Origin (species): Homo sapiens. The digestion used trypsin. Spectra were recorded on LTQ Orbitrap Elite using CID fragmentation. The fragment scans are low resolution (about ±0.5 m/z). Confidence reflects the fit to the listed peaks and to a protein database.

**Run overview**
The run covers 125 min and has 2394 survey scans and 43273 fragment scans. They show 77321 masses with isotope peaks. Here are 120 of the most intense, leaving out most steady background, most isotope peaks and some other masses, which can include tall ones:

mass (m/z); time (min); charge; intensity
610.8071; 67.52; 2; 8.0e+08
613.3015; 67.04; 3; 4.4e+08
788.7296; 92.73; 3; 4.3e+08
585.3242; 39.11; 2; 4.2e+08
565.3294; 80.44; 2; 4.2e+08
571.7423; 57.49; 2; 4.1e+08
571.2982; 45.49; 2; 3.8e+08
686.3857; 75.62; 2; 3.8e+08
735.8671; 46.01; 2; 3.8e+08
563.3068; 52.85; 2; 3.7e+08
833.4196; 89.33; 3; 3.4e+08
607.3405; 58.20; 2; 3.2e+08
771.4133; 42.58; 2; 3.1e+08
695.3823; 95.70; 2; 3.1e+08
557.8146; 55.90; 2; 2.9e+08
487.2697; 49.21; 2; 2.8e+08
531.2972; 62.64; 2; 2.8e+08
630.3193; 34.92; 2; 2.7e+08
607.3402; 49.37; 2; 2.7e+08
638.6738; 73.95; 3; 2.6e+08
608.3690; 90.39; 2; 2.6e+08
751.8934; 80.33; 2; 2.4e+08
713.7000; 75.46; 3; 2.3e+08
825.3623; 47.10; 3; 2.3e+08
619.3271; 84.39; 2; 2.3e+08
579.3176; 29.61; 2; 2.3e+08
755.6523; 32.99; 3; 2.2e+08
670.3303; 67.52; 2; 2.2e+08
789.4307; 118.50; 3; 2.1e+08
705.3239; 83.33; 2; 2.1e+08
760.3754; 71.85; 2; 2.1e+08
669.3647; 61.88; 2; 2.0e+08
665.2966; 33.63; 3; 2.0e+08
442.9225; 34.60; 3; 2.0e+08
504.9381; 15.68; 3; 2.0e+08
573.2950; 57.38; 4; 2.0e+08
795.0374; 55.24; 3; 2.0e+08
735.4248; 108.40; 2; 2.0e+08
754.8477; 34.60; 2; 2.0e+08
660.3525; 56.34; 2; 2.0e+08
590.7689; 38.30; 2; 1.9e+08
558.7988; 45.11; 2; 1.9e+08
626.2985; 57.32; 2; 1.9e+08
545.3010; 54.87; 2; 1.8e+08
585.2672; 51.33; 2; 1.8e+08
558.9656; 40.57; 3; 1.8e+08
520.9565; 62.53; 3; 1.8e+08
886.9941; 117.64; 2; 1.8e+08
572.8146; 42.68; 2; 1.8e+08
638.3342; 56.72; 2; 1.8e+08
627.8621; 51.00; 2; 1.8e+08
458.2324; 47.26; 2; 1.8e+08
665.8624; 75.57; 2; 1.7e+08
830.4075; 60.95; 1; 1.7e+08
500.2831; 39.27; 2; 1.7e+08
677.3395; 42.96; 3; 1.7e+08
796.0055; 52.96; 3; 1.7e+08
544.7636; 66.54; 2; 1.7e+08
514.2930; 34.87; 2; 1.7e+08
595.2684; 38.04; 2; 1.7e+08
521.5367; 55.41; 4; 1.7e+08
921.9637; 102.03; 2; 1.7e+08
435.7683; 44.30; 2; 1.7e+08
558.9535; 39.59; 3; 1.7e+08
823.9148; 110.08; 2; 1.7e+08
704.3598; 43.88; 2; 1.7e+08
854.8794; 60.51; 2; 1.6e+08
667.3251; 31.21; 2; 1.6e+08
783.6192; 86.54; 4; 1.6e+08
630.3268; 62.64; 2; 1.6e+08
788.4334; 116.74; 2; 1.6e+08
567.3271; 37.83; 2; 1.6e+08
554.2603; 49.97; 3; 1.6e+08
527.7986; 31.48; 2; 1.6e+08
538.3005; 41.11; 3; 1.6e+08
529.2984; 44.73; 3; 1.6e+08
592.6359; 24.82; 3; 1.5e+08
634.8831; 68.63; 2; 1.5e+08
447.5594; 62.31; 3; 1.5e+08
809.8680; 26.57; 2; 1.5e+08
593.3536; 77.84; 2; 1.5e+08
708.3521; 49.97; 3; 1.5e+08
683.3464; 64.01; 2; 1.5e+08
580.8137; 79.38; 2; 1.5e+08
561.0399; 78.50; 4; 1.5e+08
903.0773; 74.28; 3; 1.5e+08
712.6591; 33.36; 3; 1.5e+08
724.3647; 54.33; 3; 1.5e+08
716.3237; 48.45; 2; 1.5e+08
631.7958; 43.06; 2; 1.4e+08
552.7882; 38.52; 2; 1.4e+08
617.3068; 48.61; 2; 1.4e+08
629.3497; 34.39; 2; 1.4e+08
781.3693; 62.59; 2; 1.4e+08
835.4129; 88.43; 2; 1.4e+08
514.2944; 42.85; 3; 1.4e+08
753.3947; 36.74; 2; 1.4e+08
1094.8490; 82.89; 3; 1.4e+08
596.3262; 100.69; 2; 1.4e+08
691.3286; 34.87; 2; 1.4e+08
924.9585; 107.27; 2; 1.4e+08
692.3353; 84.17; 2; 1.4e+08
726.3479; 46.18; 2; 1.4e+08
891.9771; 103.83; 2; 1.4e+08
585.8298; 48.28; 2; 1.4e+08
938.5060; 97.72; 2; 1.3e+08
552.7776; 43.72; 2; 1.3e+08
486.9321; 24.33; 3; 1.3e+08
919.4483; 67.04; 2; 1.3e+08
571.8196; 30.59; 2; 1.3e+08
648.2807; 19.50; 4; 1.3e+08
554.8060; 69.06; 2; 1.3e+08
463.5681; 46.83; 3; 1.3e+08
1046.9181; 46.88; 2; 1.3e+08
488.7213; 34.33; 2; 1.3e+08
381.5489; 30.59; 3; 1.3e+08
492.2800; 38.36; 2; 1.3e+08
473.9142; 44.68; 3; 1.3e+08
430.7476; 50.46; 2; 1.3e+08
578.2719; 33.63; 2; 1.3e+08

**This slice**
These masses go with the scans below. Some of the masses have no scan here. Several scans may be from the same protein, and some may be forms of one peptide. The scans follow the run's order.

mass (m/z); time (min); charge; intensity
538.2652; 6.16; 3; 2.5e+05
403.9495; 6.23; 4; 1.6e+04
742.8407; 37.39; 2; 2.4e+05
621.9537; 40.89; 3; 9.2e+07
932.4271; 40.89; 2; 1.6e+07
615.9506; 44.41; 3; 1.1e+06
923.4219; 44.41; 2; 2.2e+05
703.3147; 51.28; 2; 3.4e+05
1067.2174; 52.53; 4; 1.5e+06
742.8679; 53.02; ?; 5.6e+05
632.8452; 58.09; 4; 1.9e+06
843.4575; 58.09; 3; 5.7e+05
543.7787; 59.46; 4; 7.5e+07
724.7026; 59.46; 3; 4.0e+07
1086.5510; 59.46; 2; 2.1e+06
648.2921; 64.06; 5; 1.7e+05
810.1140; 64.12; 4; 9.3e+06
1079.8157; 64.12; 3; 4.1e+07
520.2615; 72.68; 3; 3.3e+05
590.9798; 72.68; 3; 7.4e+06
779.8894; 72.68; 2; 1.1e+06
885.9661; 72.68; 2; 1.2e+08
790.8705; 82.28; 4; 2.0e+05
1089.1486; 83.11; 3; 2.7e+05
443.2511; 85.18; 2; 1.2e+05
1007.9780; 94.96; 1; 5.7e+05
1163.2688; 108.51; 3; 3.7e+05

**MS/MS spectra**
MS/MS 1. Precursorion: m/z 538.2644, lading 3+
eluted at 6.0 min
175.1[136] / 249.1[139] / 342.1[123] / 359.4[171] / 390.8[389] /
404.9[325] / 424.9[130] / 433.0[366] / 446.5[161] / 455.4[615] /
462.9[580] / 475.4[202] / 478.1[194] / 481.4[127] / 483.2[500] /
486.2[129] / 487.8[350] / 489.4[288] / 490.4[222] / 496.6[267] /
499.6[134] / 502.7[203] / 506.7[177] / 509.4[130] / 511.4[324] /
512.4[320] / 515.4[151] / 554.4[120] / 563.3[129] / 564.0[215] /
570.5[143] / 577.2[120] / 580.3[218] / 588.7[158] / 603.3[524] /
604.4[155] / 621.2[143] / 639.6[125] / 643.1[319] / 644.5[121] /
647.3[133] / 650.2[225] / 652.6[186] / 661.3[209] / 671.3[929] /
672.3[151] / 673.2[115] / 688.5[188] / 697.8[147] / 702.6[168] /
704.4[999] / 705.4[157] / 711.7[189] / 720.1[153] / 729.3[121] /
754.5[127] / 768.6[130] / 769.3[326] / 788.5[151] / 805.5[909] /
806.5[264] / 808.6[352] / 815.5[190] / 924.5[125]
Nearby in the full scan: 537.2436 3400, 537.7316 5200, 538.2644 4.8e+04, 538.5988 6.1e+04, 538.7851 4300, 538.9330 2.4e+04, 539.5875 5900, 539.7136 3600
Possible peptides: {"RAPWC[Carbamidomethyl]HTTNSQVR": 0.99}
Annotated peaks: y1 175.1 | b6²⁺ 404.9 | b7²⁺ 455.4 | y11³⁺ or y8-H2O²⁺ 462.9 | y4 489.4 | b4 511.4 | b9²⁺ 563.3 | y5 603.3 | y5 iso1 604.4 | b5 671.3 | b5 iso1 672.3 | y6 704.4 | y6 iso1 705.4 | b12²⁺ or y12-H2O²⁺ 720.1 | y7 805.5 | y7 iso1 806.5

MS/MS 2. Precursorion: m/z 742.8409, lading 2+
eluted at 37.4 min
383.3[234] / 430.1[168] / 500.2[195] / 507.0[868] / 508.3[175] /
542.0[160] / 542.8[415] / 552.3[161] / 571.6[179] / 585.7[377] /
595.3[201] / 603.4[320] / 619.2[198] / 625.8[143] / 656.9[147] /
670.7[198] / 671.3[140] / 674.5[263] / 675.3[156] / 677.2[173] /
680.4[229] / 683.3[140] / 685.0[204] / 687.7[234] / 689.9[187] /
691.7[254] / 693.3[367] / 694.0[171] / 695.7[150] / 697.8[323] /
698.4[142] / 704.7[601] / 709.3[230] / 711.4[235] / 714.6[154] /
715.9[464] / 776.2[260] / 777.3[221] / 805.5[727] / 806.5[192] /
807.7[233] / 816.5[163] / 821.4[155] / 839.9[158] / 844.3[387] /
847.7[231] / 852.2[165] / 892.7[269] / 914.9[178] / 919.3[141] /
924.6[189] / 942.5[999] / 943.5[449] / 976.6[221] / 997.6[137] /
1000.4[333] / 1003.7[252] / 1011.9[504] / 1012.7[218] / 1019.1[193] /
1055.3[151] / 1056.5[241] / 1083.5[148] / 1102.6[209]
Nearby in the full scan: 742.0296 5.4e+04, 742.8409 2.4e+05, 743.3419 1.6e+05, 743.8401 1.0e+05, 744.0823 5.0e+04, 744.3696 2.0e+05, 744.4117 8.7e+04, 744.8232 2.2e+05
Against scan 1, the neutral mass is about 128.10 Da lighter. Shared peaks include scan 1's y5, y6 and y7. Shifted by that mass: scan 1's b4 to 383.3 (b3 here).
Possible peptides: {"[Formyl]-APWC[Carbamidomethyl]HTTNSQVR": 0.90}
Annotated peaks: b3 383.3 | y5 603.4 | b5 680.4 | y11²⁺ 693.3 | y6 704.7 | y7 805.5 | y7 iso1 806.5 | y8 942.5 | y8 iso1 943.5 | b9 1083.5 | y9 1102.6

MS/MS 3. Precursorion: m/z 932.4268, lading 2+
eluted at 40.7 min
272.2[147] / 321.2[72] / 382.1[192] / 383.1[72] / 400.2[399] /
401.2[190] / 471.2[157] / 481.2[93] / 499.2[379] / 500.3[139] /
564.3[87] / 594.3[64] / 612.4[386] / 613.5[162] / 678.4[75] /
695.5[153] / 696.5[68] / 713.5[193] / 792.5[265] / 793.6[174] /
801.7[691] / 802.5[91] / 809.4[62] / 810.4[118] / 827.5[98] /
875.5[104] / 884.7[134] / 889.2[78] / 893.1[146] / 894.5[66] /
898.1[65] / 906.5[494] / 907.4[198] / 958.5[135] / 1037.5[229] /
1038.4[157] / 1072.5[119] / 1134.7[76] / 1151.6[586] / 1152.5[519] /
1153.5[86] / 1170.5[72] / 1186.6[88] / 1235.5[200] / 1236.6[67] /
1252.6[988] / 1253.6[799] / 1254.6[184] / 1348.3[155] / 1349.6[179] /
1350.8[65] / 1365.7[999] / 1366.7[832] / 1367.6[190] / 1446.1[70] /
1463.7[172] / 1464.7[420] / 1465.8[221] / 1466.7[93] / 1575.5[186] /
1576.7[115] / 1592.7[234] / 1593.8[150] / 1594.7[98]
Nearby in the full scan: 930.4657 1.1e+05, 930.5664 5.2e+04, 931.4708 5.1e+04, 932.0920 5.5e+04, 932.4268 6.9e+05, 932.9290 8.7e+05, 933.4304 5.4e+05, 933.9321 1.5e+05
Possible peptides: {"FDHVITNMNNNYEPR": 0.99}
Annotated peaks: y2 272.2 | b3-H2O 382.1 | b3-H2O iso1 383.1 | b3 400.2 | b4-H2O 481.2 | b4 499.2 | b4 iso1 500.3 | y4 564.3 | b5-H2O 594.3 | b5 612.4 | b5 iso1 613.5 | y5 678.4 | b6-H2O 695.5 | b6-H2O iso1 696.5 | b6 713.5 | y6 792.5 | y6 iso1 793.6 | y13²⁺ 801.7 | b7-H2O 809.4 | b7-NH3 810.4 | b7 827.5 | y7 906.5 | y7 iso1 907.4 | b8 958.5 | y8 1037.5 | y8 iso1 1038.4 | b9 1072.5 | y9-NH3 1134.7 | y9 1151.6 | y9 iso1 1152.5 | b10 1186.6 | y10-NH3 1235.5 | y10-NH3 iso1 1236.6 | y10 1252.6 | y10 iso1 1253.6 | y11 1365.7 | y11 iso1 1366.7 | b12 1463.7 | y12 1464.7 | y12 iso1 1465.8 | b13 1592.7 | b13 iso1 1593.8

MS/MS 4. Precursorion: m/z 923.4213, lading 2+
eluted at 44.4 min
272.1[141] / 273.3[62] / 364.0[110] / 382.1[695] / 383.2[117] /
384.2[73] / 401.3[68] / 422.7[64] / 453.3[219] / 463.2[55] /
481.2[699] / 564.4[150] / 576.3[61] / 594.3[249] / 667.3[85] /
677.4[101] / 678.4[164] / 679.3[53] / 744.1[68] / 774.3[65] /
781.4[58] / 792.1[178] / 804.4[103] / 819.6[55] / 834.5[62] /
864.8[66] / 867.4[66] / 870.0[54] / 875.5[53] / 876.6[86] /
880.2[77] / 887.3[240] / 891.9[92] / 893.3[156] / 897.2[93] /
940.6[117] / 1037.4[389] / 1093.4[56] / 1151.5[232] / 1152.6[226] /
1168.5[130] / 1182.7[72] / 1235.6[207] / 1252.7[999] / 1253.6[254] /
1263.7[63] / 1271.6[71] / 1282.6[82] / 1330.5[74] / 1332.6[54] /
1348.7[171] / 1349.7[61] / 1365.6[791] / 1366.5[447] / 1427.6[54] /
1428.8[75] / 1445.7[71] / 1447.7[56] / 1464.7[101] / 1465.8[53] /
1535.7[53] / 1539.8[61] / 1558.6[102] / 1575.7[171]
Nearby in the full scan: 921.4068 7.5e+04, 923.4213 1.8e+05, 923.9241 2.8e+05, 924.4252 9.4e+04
Relative to scan 3, this peptide measures about 18.01 Da lighter. The peaks in common include scan 3's y2, y4, y5, y8, y9, y10, y11 and y12. Shifted by that mass: scan 3's b3 to 382.1, b4 to 481.2, b5 to 594.3, b8 to 940.6, b10 to 1168.5.
Possible peptides: {"FD[Dehydrated]HVITNMNNNYEPR": 0.85}
Annotated peaks: y2 272.1 | b3-H2O 364.0 | b3 382.1 | y3 401.3 | a4 453.3 | b4-H2O 463.2 | b4 481.2 | y4 564.4 | b5 594.3 | a6 667.3 | b6-H2O 677.4 | y5 678.4 | y5 iso1 679.3 | y6-H2O 774.3 | a7 781.4 | b8 940.6 | y8 1037.4 | y9 1151.5 | b10 1168.5 | y10-NH3 1235.6 | y10 1252.7 | y10 iso1 1253.6 | b11 1282.6 | y11-NH3 1348.7 | y11-NH3 iso1 1349.7 | y11 1365.6 | y11 iso1 1366.5 | b12-H2O 1427.6 | b12 1445.7 | y12-NH3 1447.7 | y12 1464.7 | y12 iso1 1465.8

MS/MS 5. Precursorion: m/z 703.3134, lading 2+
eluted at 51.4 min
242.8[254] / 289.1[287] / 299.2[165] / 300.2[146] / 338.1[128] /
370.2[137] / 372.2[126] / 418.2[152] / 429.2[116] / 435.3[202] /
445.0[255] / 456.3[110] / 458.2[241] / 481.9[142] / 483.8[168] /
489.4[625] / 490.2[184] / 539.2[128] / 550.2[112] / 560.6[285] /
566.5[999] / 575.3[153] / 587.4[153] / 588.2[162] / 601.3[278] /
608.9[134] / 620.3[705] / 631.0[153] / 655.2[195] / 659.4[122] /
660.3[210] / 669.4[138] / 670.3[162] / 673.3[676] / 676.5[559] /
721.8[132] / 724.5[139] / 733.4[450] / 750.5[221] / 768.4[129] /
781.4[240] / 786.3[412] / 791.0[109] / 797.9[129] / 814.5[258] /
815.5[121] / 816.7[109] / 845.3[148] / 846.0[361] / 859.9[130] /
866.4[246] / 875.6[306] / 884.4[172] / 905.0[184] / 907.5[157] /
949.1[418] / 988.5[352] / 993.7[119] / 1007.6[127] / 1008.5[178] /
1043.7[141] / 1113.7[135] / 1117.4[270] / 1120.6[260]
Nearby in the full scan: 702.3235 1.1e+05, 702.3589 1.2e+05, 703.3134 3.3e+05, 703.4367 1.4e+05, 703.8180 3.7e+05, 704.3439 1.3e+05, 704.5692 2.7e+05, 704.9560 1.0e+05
Possible peptides: {"[Formyl]-EQQC[Carbamidomethyl]VIMAENR": 0.90}
Annotated peaks: y2 289.1 | y3 418.2 | y4 489.4 | y4 iso1 490.2 | y5 620.3 | b5-H2O 655.2 | b5 673.3 | y6 733.4 | b6-H2O 768.4 | b6 786.3 | b8 988.5 | b9 1117.4 | y9 1120.6

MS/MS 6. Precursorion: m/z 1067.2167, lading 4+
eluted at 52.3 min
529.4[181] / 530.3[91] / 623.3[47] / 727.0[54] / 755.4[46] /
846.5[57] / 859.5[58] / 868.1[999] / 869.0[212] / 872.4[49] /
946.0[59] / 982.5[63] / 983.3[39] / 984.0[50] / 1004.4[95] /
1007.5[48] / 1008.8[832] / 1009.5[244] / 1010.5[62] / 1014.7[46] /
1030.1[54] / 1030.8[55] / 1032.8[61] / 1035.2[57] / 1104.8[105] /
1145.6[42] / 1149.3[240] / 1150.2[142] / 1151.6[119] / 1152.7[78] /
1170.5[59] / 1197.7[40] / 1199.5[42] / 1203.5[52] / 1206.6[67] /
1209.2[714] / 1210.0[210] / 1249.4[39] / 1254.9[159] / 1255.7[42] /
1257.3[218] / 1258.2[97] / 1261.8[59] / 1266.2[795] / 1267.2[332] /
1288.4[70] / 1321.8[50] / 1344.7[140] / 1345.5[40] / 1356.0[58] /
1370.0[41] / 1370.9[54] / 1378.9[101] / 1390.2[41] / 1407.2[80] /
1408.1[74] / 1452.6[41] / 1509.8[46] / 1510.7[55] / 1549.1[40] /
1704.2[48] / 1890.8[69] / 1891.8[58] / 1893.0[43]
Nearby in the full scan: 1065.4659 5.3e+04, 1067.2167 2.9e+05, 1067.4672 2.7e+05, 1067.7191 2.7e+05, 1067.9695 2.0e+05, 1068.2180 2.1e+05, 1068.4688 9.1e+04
Possible peptides: {"FSPATHPSEGLEENYC[Carbamidomethyl]RNPDNDPQGPWC[Carbamidomethyl]YTTDPEKR picked at isotope +1": 0.20, "FSPATHPSEGLEEN[Deamidated]YC[Carbamidomethyl]RNPDNDPQGPWC[Carbamidomethyl]YTTDPEKR": 0.10, "FSPATHPSEGLEENYC[Carbamidomethyl]RN[Deamidated]PDNDPQGPWC[Carbamidomethyl]YTTDPEKR": 0.05}
Annotated peaks (first sequence): y4 529.4 | b6-H2O 623.3 | y11²⁺ 727.0 | y12²⁺ 755.4 | y7 846.5 | y14²⁺ 868.1 | y16²⁺ 982.5 | y8 1009.5 | y8 iso1 1010.5 | y27³⁺ 1104.8 | y19²⁺ 1145.6 | b20²⁺ 1151.6 | b21-H2O²⁺ 1199.5 | y31³⁺ 1254.9 | b22-H2O²⁺ 1257.3 | b22²⁺ 1266.2 | y32³⁺ 1288.4 | y34³⁺ 1344.7 | b24²⁺ 1378.9 | b25²⁺ 1407.2 | y11 1452.6 | y12 1509.8

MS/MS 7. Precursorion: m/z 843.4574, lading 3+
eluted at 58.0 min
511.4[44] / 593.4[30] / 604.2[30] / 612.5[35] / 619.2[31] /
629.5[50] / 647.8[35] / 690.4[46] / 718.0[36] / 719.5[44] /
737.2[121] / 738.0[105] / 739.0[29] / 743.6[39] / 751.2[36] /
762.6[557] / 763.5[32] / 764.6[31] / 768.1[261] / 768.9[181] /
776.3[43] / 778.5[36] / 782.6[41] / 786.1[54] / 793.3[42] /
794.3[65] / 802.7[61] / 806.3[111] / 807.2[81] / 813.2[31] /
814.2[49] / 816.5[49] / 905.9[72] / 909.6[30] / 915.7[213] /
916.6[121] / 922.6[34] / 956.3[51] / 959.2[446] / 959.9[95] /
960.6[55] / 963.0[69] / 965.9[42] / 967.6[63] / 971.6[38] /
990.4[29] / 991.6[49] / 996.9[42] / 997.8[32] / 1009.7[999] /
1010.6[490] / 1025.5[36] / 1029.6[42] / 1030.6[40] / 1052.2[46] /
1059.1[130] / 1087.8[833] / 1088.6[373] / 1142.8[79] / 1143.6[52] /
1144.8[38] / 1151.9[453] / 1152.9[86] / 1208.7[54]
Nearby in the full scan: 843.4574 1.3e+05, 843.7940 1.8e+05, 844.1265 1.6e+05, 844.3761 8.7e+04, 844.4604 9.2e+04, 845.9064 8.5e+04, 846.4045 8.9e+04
Possible peptides: {"ILQGVTSWGLGC[Carbamidomethyl]ARPNKPGVYVR": 0.99}
Annotated peaks: b5 511.4 | b6 612.5 | y6 690.4 | y13²⁺ 737.2 | y21³⁺ 768.1 | y16²⁺ 915.7 | y17²⁺ 959.2 | y18²⁺ 1009.7 | y9 1029.6 | y19²⁺ 1059.1 | y20²⁺ 1087.8 | y21²⁺ 1151.9

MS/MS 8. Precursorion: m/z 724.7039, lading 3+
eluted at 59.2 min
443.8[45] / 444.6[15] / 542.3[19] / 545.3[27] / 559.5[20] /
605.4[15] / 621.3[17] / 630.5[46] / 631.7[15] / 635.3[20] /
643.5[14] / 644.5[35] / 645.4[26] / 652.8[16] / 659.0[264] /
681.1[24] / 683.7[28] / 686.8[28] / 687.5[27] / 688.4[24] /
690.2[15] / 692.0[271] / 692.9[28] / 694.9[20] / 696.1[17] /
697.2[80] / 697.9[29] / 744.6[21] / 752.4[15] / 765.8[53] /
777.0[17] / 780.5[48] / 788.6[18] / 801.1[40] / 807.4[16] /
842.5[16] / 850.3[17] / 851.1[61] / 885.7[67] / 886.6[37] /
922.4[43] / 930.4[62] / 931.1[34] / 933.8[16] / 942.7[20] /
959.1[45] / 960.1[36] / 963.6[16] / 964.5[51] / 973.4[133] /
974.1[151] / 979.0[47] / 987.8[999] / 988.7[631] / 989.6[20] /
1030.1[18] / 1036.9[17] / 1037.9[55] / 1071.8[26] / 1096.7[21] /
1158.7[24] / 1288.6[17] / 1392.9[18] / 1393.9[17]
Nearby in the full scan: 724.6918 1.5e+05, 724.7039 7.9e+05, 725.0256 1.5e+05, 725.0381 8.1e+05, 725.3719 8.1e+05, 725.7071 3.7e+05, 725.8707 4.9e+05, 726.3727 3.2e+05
Possible peptides: {"VVGGC[Carbamidomethyl]VAHPHSWPWQVSLR": 0.99}
Annotated peaks: b12²⁺ 644.5 | y17³⁺ 659.0 | y18³⁺ 692.0 | y11²⁺ 697.2 | b8 780.5 | y13²⁺ 801.1 | y7 885.7 | y7 iso1 886.6 | y15²⁺ 930.4 | y16²⁺ 959.1 | y17²⁺ 987.8 | y8 1071.8 | y9 1158.7

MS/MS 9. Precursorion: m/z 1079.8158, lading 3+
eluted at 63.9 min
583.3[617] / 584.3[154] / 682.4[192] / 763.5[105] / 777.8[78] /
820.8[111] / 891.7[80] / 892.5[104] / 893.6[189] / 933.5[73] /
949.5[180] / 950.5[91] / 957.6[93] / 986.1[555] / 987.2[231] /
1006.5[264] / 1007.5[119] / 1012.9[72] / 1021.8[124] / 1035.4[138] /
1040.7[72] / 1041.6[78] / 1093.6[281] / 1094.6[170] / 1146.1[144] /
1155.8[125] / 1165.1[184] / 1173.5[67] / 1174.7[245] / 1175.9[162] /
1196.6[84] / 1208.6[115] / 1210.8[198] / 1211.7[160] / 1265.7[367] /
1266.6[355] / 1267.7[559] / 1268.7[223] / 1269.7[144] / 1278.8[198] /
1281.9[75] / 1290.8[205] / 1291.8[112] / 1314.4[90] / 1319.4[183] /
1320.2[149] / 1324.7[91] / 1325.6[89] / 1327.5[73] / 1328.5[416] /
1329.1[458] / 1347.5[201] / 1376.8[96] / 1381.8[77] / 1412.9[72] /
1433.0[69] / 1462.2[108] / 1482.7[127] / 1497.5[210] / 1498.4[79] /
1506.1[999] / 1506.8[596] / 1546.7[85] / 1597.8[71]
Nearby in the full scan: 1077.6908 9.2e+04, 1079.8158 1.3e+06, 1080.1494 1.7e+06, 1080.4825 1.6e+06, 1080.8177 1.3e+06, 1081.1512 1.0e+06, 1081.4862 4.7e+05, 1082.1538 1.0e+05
Possible peptides: {"VQSTELC[Carbamidomethyl]AGHLAGGTDSC[Carbamidomethyl]QGDSGGPLVC[Carbamidomethyl]FEK": 0.99}
Annotated peaks: y4 583.3 | y4 iso1 584.3 | y5 682.4 | y15²⁺ 820.8 | y7 892.5 | y8 949.5 | y8 iso1 950.5 | y18²⁺ 957.6 | y19²⁺ 986.1 | y9 1006.5 | y9 iso1 1007.5 | y20²⁺ 1021.8 | y10 1093.6 | y10 iso1 1094.6 | b24²⁺ 1173.5 | b11 1196.6 | y11 1208.6 | y24²⁺ 1210.8 | y12 1265.7 | y12 iso1 1266.6 | b12 1267.7 | b12 iso1 1268.7 | b26²⁺ 1278.8 | y25²⁺ 1290.8 | b13 1324.7 | b13 iso1 1325.6 | b27²⁺ 1328.5 | y26²⁺ 1347.5 | b14 1381.8 | y28²⁺ 1462.2 | b15 1482.7 | y29²⁺ 1506.1 | b30²⁺ 1546.7 | b16 1597.8

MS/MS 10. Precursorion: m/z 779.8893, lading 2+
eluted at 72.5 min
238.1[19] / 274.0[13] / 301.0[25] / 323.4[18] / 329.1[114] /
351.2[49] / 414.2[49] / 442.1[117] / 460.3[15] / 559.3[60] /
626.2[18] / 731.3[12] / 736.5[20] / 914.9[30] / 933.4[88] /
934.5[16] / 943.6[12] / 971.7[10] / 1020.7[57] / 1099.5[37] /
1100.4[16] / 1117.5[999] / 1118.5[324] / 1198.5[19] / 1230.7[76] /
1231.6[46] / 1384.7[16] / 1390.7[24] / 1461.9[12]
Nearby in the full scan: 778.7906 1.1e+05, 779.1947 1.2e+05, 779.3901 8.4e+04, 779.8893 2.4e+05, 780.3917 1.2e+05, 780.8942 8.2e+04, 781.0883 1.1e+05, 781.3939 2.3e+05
Possible peptides: {"PAC[Carbamidomethyl]LPSPNYVVADR": 0.99}
Annotated peaks: a3 301.0 | b3 329.1 | a4 414.2 | b4 442.1 | y4 460.3 | y5 559.3 | b6 626.2 | y8 933.4 | y8 iso1 934.5 | y9 1020.7 | y10 1117.5 | y10 iso1 1118.5 | b11 1198.5 | y11 1230.7 | y11 iso1 1231.6 | b13 1384.7 | y12 1390.7

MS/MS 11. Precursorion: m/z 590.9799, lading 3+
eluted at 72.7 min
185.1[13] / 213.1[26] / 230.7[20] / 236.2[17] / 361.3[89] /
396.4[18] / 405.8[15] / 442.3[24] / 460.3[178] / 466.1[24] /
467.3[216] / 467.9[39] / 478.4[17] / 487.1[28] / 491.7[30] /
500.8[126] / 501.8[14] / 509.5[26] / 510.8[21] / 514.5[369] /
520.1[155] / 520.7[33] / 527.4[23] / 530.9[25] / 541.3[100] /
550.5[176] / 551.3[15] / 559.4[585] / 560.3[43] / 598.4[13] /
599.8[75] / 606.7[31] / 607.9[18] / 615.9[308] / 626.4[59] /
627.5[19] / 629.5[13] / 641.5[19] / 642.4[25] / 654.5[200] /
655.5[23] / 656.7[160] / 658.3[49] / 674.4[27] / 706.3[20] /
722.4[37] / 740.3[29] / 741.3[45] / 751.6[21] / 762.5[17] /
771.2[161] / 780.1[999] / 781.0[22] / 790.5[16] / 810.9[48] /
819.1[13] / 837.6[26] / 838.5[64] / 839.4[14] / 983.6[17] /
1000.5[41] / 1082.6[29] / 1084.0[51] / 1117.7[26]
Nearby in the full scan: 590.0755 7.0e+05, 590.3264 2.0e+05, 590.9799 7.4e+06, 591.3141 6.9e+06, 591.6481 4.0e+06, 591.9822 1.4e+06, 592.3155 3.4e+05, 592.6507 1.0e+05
Compared with scan 10, this peptide measures about 212.15 Da heavier. The two peak together, so the shorter may have broken off the longer in the ion source. Shared peaks include that scan's y4 and y10. Moved by the same mass: scan 10's b3 to 541.3 (b5 here), b4 to 654.5 (b6 here), b6 to 838.5 (b8 here).
Possible peptides: {"VIPAC[Carbamidomethyl]LPSPNYVVADR": 0.99}
Annotated peaks: b2 213.1 | y3 361.3 | y4-H2O 442.3 | y4 460.3 | y8²⁺ 467.3 | y9²⁺ 510.8 | b5 541.3 | y10-H2O²⁺ 550.5 | y5 or y10²⁺ 559.4 | y11²⁺ 615.9 | a6 626.4 | b6 654.5 | b6 iso1 655.5 | b12²⁺ 656.7 | y6 722.4 | y14-H2O²⁺ or y14-NH3²⁺ 771.2 | y14²⁺ 780.1 | b8 838.5 | b8 iso1 839.4 | y10 1117.7

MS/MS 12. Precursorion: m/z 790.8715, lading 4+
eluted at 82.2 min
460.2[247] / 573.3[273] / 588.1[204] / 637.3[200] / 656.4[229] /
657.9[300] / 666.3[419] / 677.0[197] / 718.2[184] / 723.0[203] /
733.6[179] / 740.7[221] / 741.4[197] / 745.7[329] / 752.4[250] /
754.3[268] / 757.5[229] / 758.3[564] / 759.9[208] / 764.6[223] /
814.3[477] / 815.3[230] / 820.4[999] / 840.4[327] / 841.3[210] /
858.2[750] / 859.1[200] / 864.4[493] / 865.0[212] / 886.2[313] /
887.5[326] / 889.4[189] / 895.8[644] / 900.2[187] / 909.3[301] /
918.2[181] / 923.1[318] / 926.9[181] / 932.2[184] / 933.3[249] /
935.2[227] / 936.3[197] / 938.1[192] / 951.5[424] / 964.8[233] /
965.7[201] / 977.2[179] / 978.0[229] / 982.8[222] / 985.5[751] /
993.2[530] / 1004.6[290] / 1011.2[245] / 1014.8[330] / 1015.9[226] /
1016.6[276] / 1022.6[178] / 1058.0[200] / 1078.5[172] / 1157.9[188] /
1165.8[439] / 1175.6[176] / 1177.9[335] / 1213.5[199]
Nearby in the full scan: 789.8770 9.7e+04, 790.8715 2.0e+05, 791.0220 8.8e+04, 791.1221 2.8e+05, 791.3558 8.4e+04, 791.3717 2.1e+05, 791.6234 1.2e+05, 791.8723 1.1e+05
Possible peptides: {"QGYQLIEGN[Deamidated]QVLHSFTAVC[Carbamidomethyl]QDDGTWHR": 0.35, "QGYQLIEGNQ[Deamidated]VLHSFTAVC[Carbamidomethyl]QDDGTWHR": 0.20, "QGYQLIEGNQVLHSFTAVC[Carbamidomethyl]Q[Deamidated]DDGTWHR": 0.15, "QGYQLIEGNQVLHSFTAVC[Carbamidomethyl]QDDGTWHR picked at isotope +1": 0.10}
Annotated peaks (first sequence): b5-NH3 573.3 | y9²⁺ 588.1 | y5 656.4 | b13²⁺ 741.4 | y19³⁺ 758.3 | y21³⁺ 820.4 | y14²⁺ 840.4 | y7 886.2 | b8 889.4 | y23³⁺ 895.8 | b16-H2O²⁺ or y15-H2O²⁺ 900.2 | b16²⁺ or y15²⁺ 909.3 | b9 1004.6 | y8 or y17²⁺ 1014.8

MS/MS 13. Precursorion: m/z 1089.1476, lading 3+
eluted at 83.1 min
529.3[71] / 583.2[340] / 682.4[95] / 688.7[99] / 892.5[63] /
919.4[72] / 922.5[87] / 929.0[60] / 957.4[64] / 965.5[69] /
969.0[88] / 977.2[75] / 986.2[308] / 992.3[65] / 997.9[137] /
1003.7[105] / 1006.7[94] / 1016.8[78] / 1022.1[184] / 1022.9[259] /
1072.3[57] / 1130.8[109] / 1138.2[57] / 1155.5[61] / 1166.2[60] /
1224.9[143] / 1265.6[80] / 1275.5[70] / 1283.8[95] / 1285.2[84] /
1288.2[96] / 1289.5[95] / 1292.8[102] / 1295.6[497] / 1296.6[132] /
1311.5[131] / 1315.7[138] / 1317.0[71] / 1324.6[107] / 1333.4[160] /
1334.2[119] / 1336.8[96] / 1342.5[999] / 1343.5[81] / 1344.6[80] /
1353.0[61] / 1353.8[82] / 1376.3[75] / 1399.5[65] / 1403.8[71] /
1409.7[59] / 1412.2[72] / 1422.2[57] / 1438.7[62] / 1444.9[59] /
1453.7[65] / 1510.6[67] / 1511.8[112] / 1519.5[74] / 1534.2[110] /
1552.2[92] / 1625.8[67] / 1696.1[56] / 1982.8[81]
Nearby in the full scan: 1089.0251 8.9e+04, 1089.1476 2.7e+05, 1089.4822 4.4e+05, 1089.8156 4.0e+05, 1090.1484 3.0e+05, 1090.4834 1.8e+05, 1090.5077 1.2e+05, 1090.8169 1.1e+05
Possible peptides: {"[Formyl]-VQSTELC[Carbamidomethyl]AGHLAGGTDSC[Carbamidomethyl]QGDSGGPLVC[Carbamidomethyl]FEK": 0.30, "VQS[Formyl]TELC[Carbamidomethyl]AGHLAGGTDSC[Carbamidomethyl]QGDSGGPLVC[Carbamidomethyl]FEK": 0.05}
The doubt is over which residue is modified.
Annotated peaks (first sequence): y4 583.2 | y5 682.4 | y7 892.5 | y17²⁺ 929.0 | y19²⁺ 986.2 | y9 1006.7 | b22²⁺ 1130.8 | y23-H2O²⁺ 1166.2 | y12 1265.6 | b26-H2O²⁺ 1283.8 | b26²⁺ 1292.8 | b12 1295.6 | b12 iso1 1296.6 | a13 1324.6 | b27-H2O²⁺ 1333.4 | b27²⁺ 1342.5 | b14 1409.7 | b28²⁺ 1422.2 | b15 1510.6 | b16 1625.8 | b19-H2O 1982.8

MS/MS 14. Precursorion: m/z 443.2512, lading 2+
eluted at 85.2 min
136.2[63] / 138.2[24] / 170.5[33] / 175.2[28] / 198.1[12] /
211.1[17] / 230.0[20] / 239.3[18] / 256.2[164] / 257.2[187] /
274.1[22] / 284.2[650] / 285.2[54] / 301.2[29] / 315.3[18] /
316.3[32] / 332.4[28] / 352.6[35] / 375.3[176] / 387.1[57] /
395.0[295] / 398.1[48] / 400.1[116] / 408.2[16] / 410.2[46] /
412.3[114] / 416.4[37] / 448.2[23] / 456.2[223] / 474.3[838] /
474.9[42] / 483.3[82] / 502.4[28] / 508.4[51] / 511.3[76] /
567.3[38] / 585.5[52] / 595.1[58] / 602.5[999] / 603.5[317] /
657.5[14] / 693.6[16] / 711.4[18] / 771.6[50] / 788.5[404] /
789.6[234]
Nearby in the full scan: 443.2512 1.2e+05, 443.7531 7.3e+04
Possible peptides: {"PWQVSLR": 0.99}
Annotated peaks: y1 175.2 | a2 256.2 | b2 284.2 | y3 375.3 | y6²⁺ 395.0 | b3 412.3 | y4 474.3 | a4 483.3 | b4 511.3 | y5 602.5 | y5 iso1 603.5 | y6-NH3 771.6 | y6 788.5 | y6 iso1 789.6

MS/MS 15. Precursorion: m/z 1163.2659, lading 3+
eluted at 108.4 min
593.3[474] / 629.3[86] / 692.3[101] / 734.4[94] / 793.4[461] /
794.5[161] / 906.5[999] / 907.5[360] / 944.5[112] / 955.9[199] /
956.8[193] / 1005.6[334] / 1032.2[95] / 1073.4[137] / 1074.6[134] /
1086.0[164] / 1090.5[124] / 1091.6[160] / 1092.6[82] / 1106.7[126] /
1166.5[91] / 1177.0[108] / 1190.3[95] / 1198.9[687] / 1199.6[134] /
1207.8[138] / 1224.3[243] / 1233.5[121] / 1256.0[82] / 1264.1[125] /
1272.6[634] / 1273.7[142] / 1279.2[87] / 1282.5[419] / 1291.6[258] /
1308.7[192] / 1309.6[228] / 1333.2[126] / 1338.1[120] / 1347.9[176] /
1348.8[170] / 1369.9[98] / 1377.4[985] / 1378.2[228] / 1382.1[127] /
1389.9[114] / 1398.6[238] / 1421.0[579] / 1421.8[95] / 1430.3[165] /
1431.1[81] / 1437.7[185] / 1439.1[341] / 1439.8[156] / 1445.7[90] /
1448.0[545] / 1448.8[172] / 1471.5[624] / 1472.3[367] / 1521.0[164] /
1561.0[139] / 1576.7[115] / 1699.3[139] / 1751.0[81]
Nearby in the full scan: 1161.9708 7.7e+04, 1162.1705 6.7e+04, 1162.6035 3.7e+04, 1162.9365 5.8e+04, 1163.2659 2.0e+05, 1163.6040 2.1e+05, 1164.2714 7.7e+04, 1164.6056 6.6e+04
Possible peptides: {"LFGEVTSPLFPKPYPN[Deamidated]N[Deamidated]FETTTVITVPTGYR": 0.40, "LFGEVTSPLFPKPYPN[Deamidated]NFETTTVITVPTGYR picked at isotope +1": 0.25, "LFGEVTSPLFPKPYPNN[Deamidated]FETTTVITVPTGYR picked at isotope +1": 0.25}
Deamidation and a 13C precursor both add about 1 Da.
Annotated peaks (first sequence): y5 593.3 | b6-H2O 629.3 | y6 692.3 | b7 734.4 | y7 793.4 | y7 iso1 794.5 | y8 906.5 | y8 iso1 907.5 | b9 944.5 | y9 1005.6 | b10-H2O 1073.4 | b19²⁺ 1090.5 | b10 1091.6 | b10 iso1 1092.6 | y10 1106.7 | y21²⁺ 1198.9 | y22²⁺ 1272.6 | b23-H2O²⁺ 1282.5 | b23²⁺ 1291.6 | y12 1308.7 | y24²⁺ 1377.4 | b25-H2O²⁺ 1389.9 | b25²⁺ 1398.6 | y25²⁺ 1421.0 | y13 1437.7 | b26²⁺ 1448.0 | y26²⁺ 1471.5 | b14 or y28-H2O²⁺ 1576.7

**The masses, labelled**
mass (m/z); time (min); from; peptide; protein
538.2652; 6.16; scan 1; RAPWC[Carbamidomethyl]HTTNSQVR; PLG
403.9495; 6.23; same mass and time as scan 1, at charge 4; RAPWC[Carbamidomethyl]HTTNSQVR; PLG
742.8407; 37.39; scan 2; [Formyl]-APWC[Carbamidomethyl]HTTNSQVR; PLG
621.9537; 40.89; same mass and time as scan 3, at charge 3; FDHVITNMNNNYEPR; C1QB
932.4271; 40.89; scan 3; FDHVITNMNNNYEPR; C1QB
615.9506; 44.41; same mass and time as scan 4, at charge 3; FD[Dehydrated]HVITNMNNNYEPR; C1QB
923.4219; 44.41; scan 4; FD[Dehydrated]HVITNMNNNYEPR; C1QB
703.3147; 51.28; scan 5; [Formyl]-EQQC[Carbamidomethyl]VIMAENR; PLG (or a close relative)
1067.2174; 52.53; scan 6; FSPATHPSEGLEENYC[Carbamidomethyl]RNPDNDPQGPWC[Carbamidomethyl]YTTDPEKR picked at isotope +1 (only a guess); PLG, if the peptide is right
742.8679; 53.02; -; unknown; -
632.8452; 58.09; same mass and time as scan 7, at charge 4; ILQGVTSWGLGC[Carbamidomethyl]ARPNKPGVYVR; PLG
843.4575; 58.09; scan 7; ILQGVTSWGLGC[Carbamidomethyl]ARPNKPGVYVR; PLG
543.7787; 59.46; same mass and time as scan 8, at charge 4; VVGGC[Carbamidomethyl]VAHPHSWPWQVSLR; PLG
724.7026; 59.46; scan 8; VVGGC[Carbamidomethyl]VAHPHSWPWQVSLR; PLG
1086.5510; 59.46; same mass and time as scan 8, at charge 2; VVGGC[Carbamidomethyl]VAHPHSWPWQVSLR; PLG
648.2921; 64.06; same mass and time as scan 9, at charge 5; VQSTELC[Carbamidomethyl]AGHLAGGTDSC[Carbamidomethyl]QGDSGGPLVC[Carbamidomethyl]FEK; PLG
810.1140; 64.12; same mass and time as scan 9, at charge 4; VQSTELC[Carbamidomethyl]AGHLAGGTDSC[Carbamidomethyl]QGDSGGPLVC[Carbamidomethyl]FEK; PLG
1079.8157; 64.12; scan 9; VQSTELC[Carbamidomethyl]AGHLAGGTDSC[Carbamidomethyl]QGDSGGPLVC[Carbamidomethyl]FEK; PLG
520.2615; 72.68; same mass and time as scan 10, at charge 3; PAC[Carbamidomethyl]LPSPNYVVADR; PLG
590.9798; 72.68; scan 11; VIPAC[Carbamidomethyl]LPSPNYVVADR; PLG
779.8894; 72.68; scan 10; PAC[Carbamidomethyl]LPSPNYVVADR; PLG
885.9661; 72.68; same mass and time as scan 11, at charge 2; VIPAC[Carbamidomethyl]LPSPNYVVADR; PLG
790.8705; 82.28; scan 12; QGYQLIEGN[Deamidated]QVLHSFTAVC[Carbamidomethyl]QDDGTWHR (only a guess); C1R, if the peptide is right
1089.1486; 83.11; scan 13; [Formyl]-VQSTELC[Carbamidomethyl]AGHLAGGTDSC[Carbamidomethyl]QGDSGGPLVC[Carbamidomethyl]FEK (only a guess); PLG, if the peptide is right
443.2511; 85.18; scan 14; PWQVSLR; PLG (or a close relative)
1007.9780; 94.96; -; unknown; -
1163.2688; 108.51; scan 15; LFGEVTSPLFPKPYPN[Deamidated]N[Deamidated]FETTTVITVPTGYR (uncertain); C1R

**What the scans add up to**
- Scans 1, 2, 5, 7, 8, 9, 10, 11 and 14: 9 peptides of Plasminogen (PLG, P00747). These scans cover residues 70-80, 331-343, 581-599, 681-696, 739-769 and 773-795 of its 810 residues. 2 of the peptides could also come from a close relative. Scans 6 and 13 may belong here too.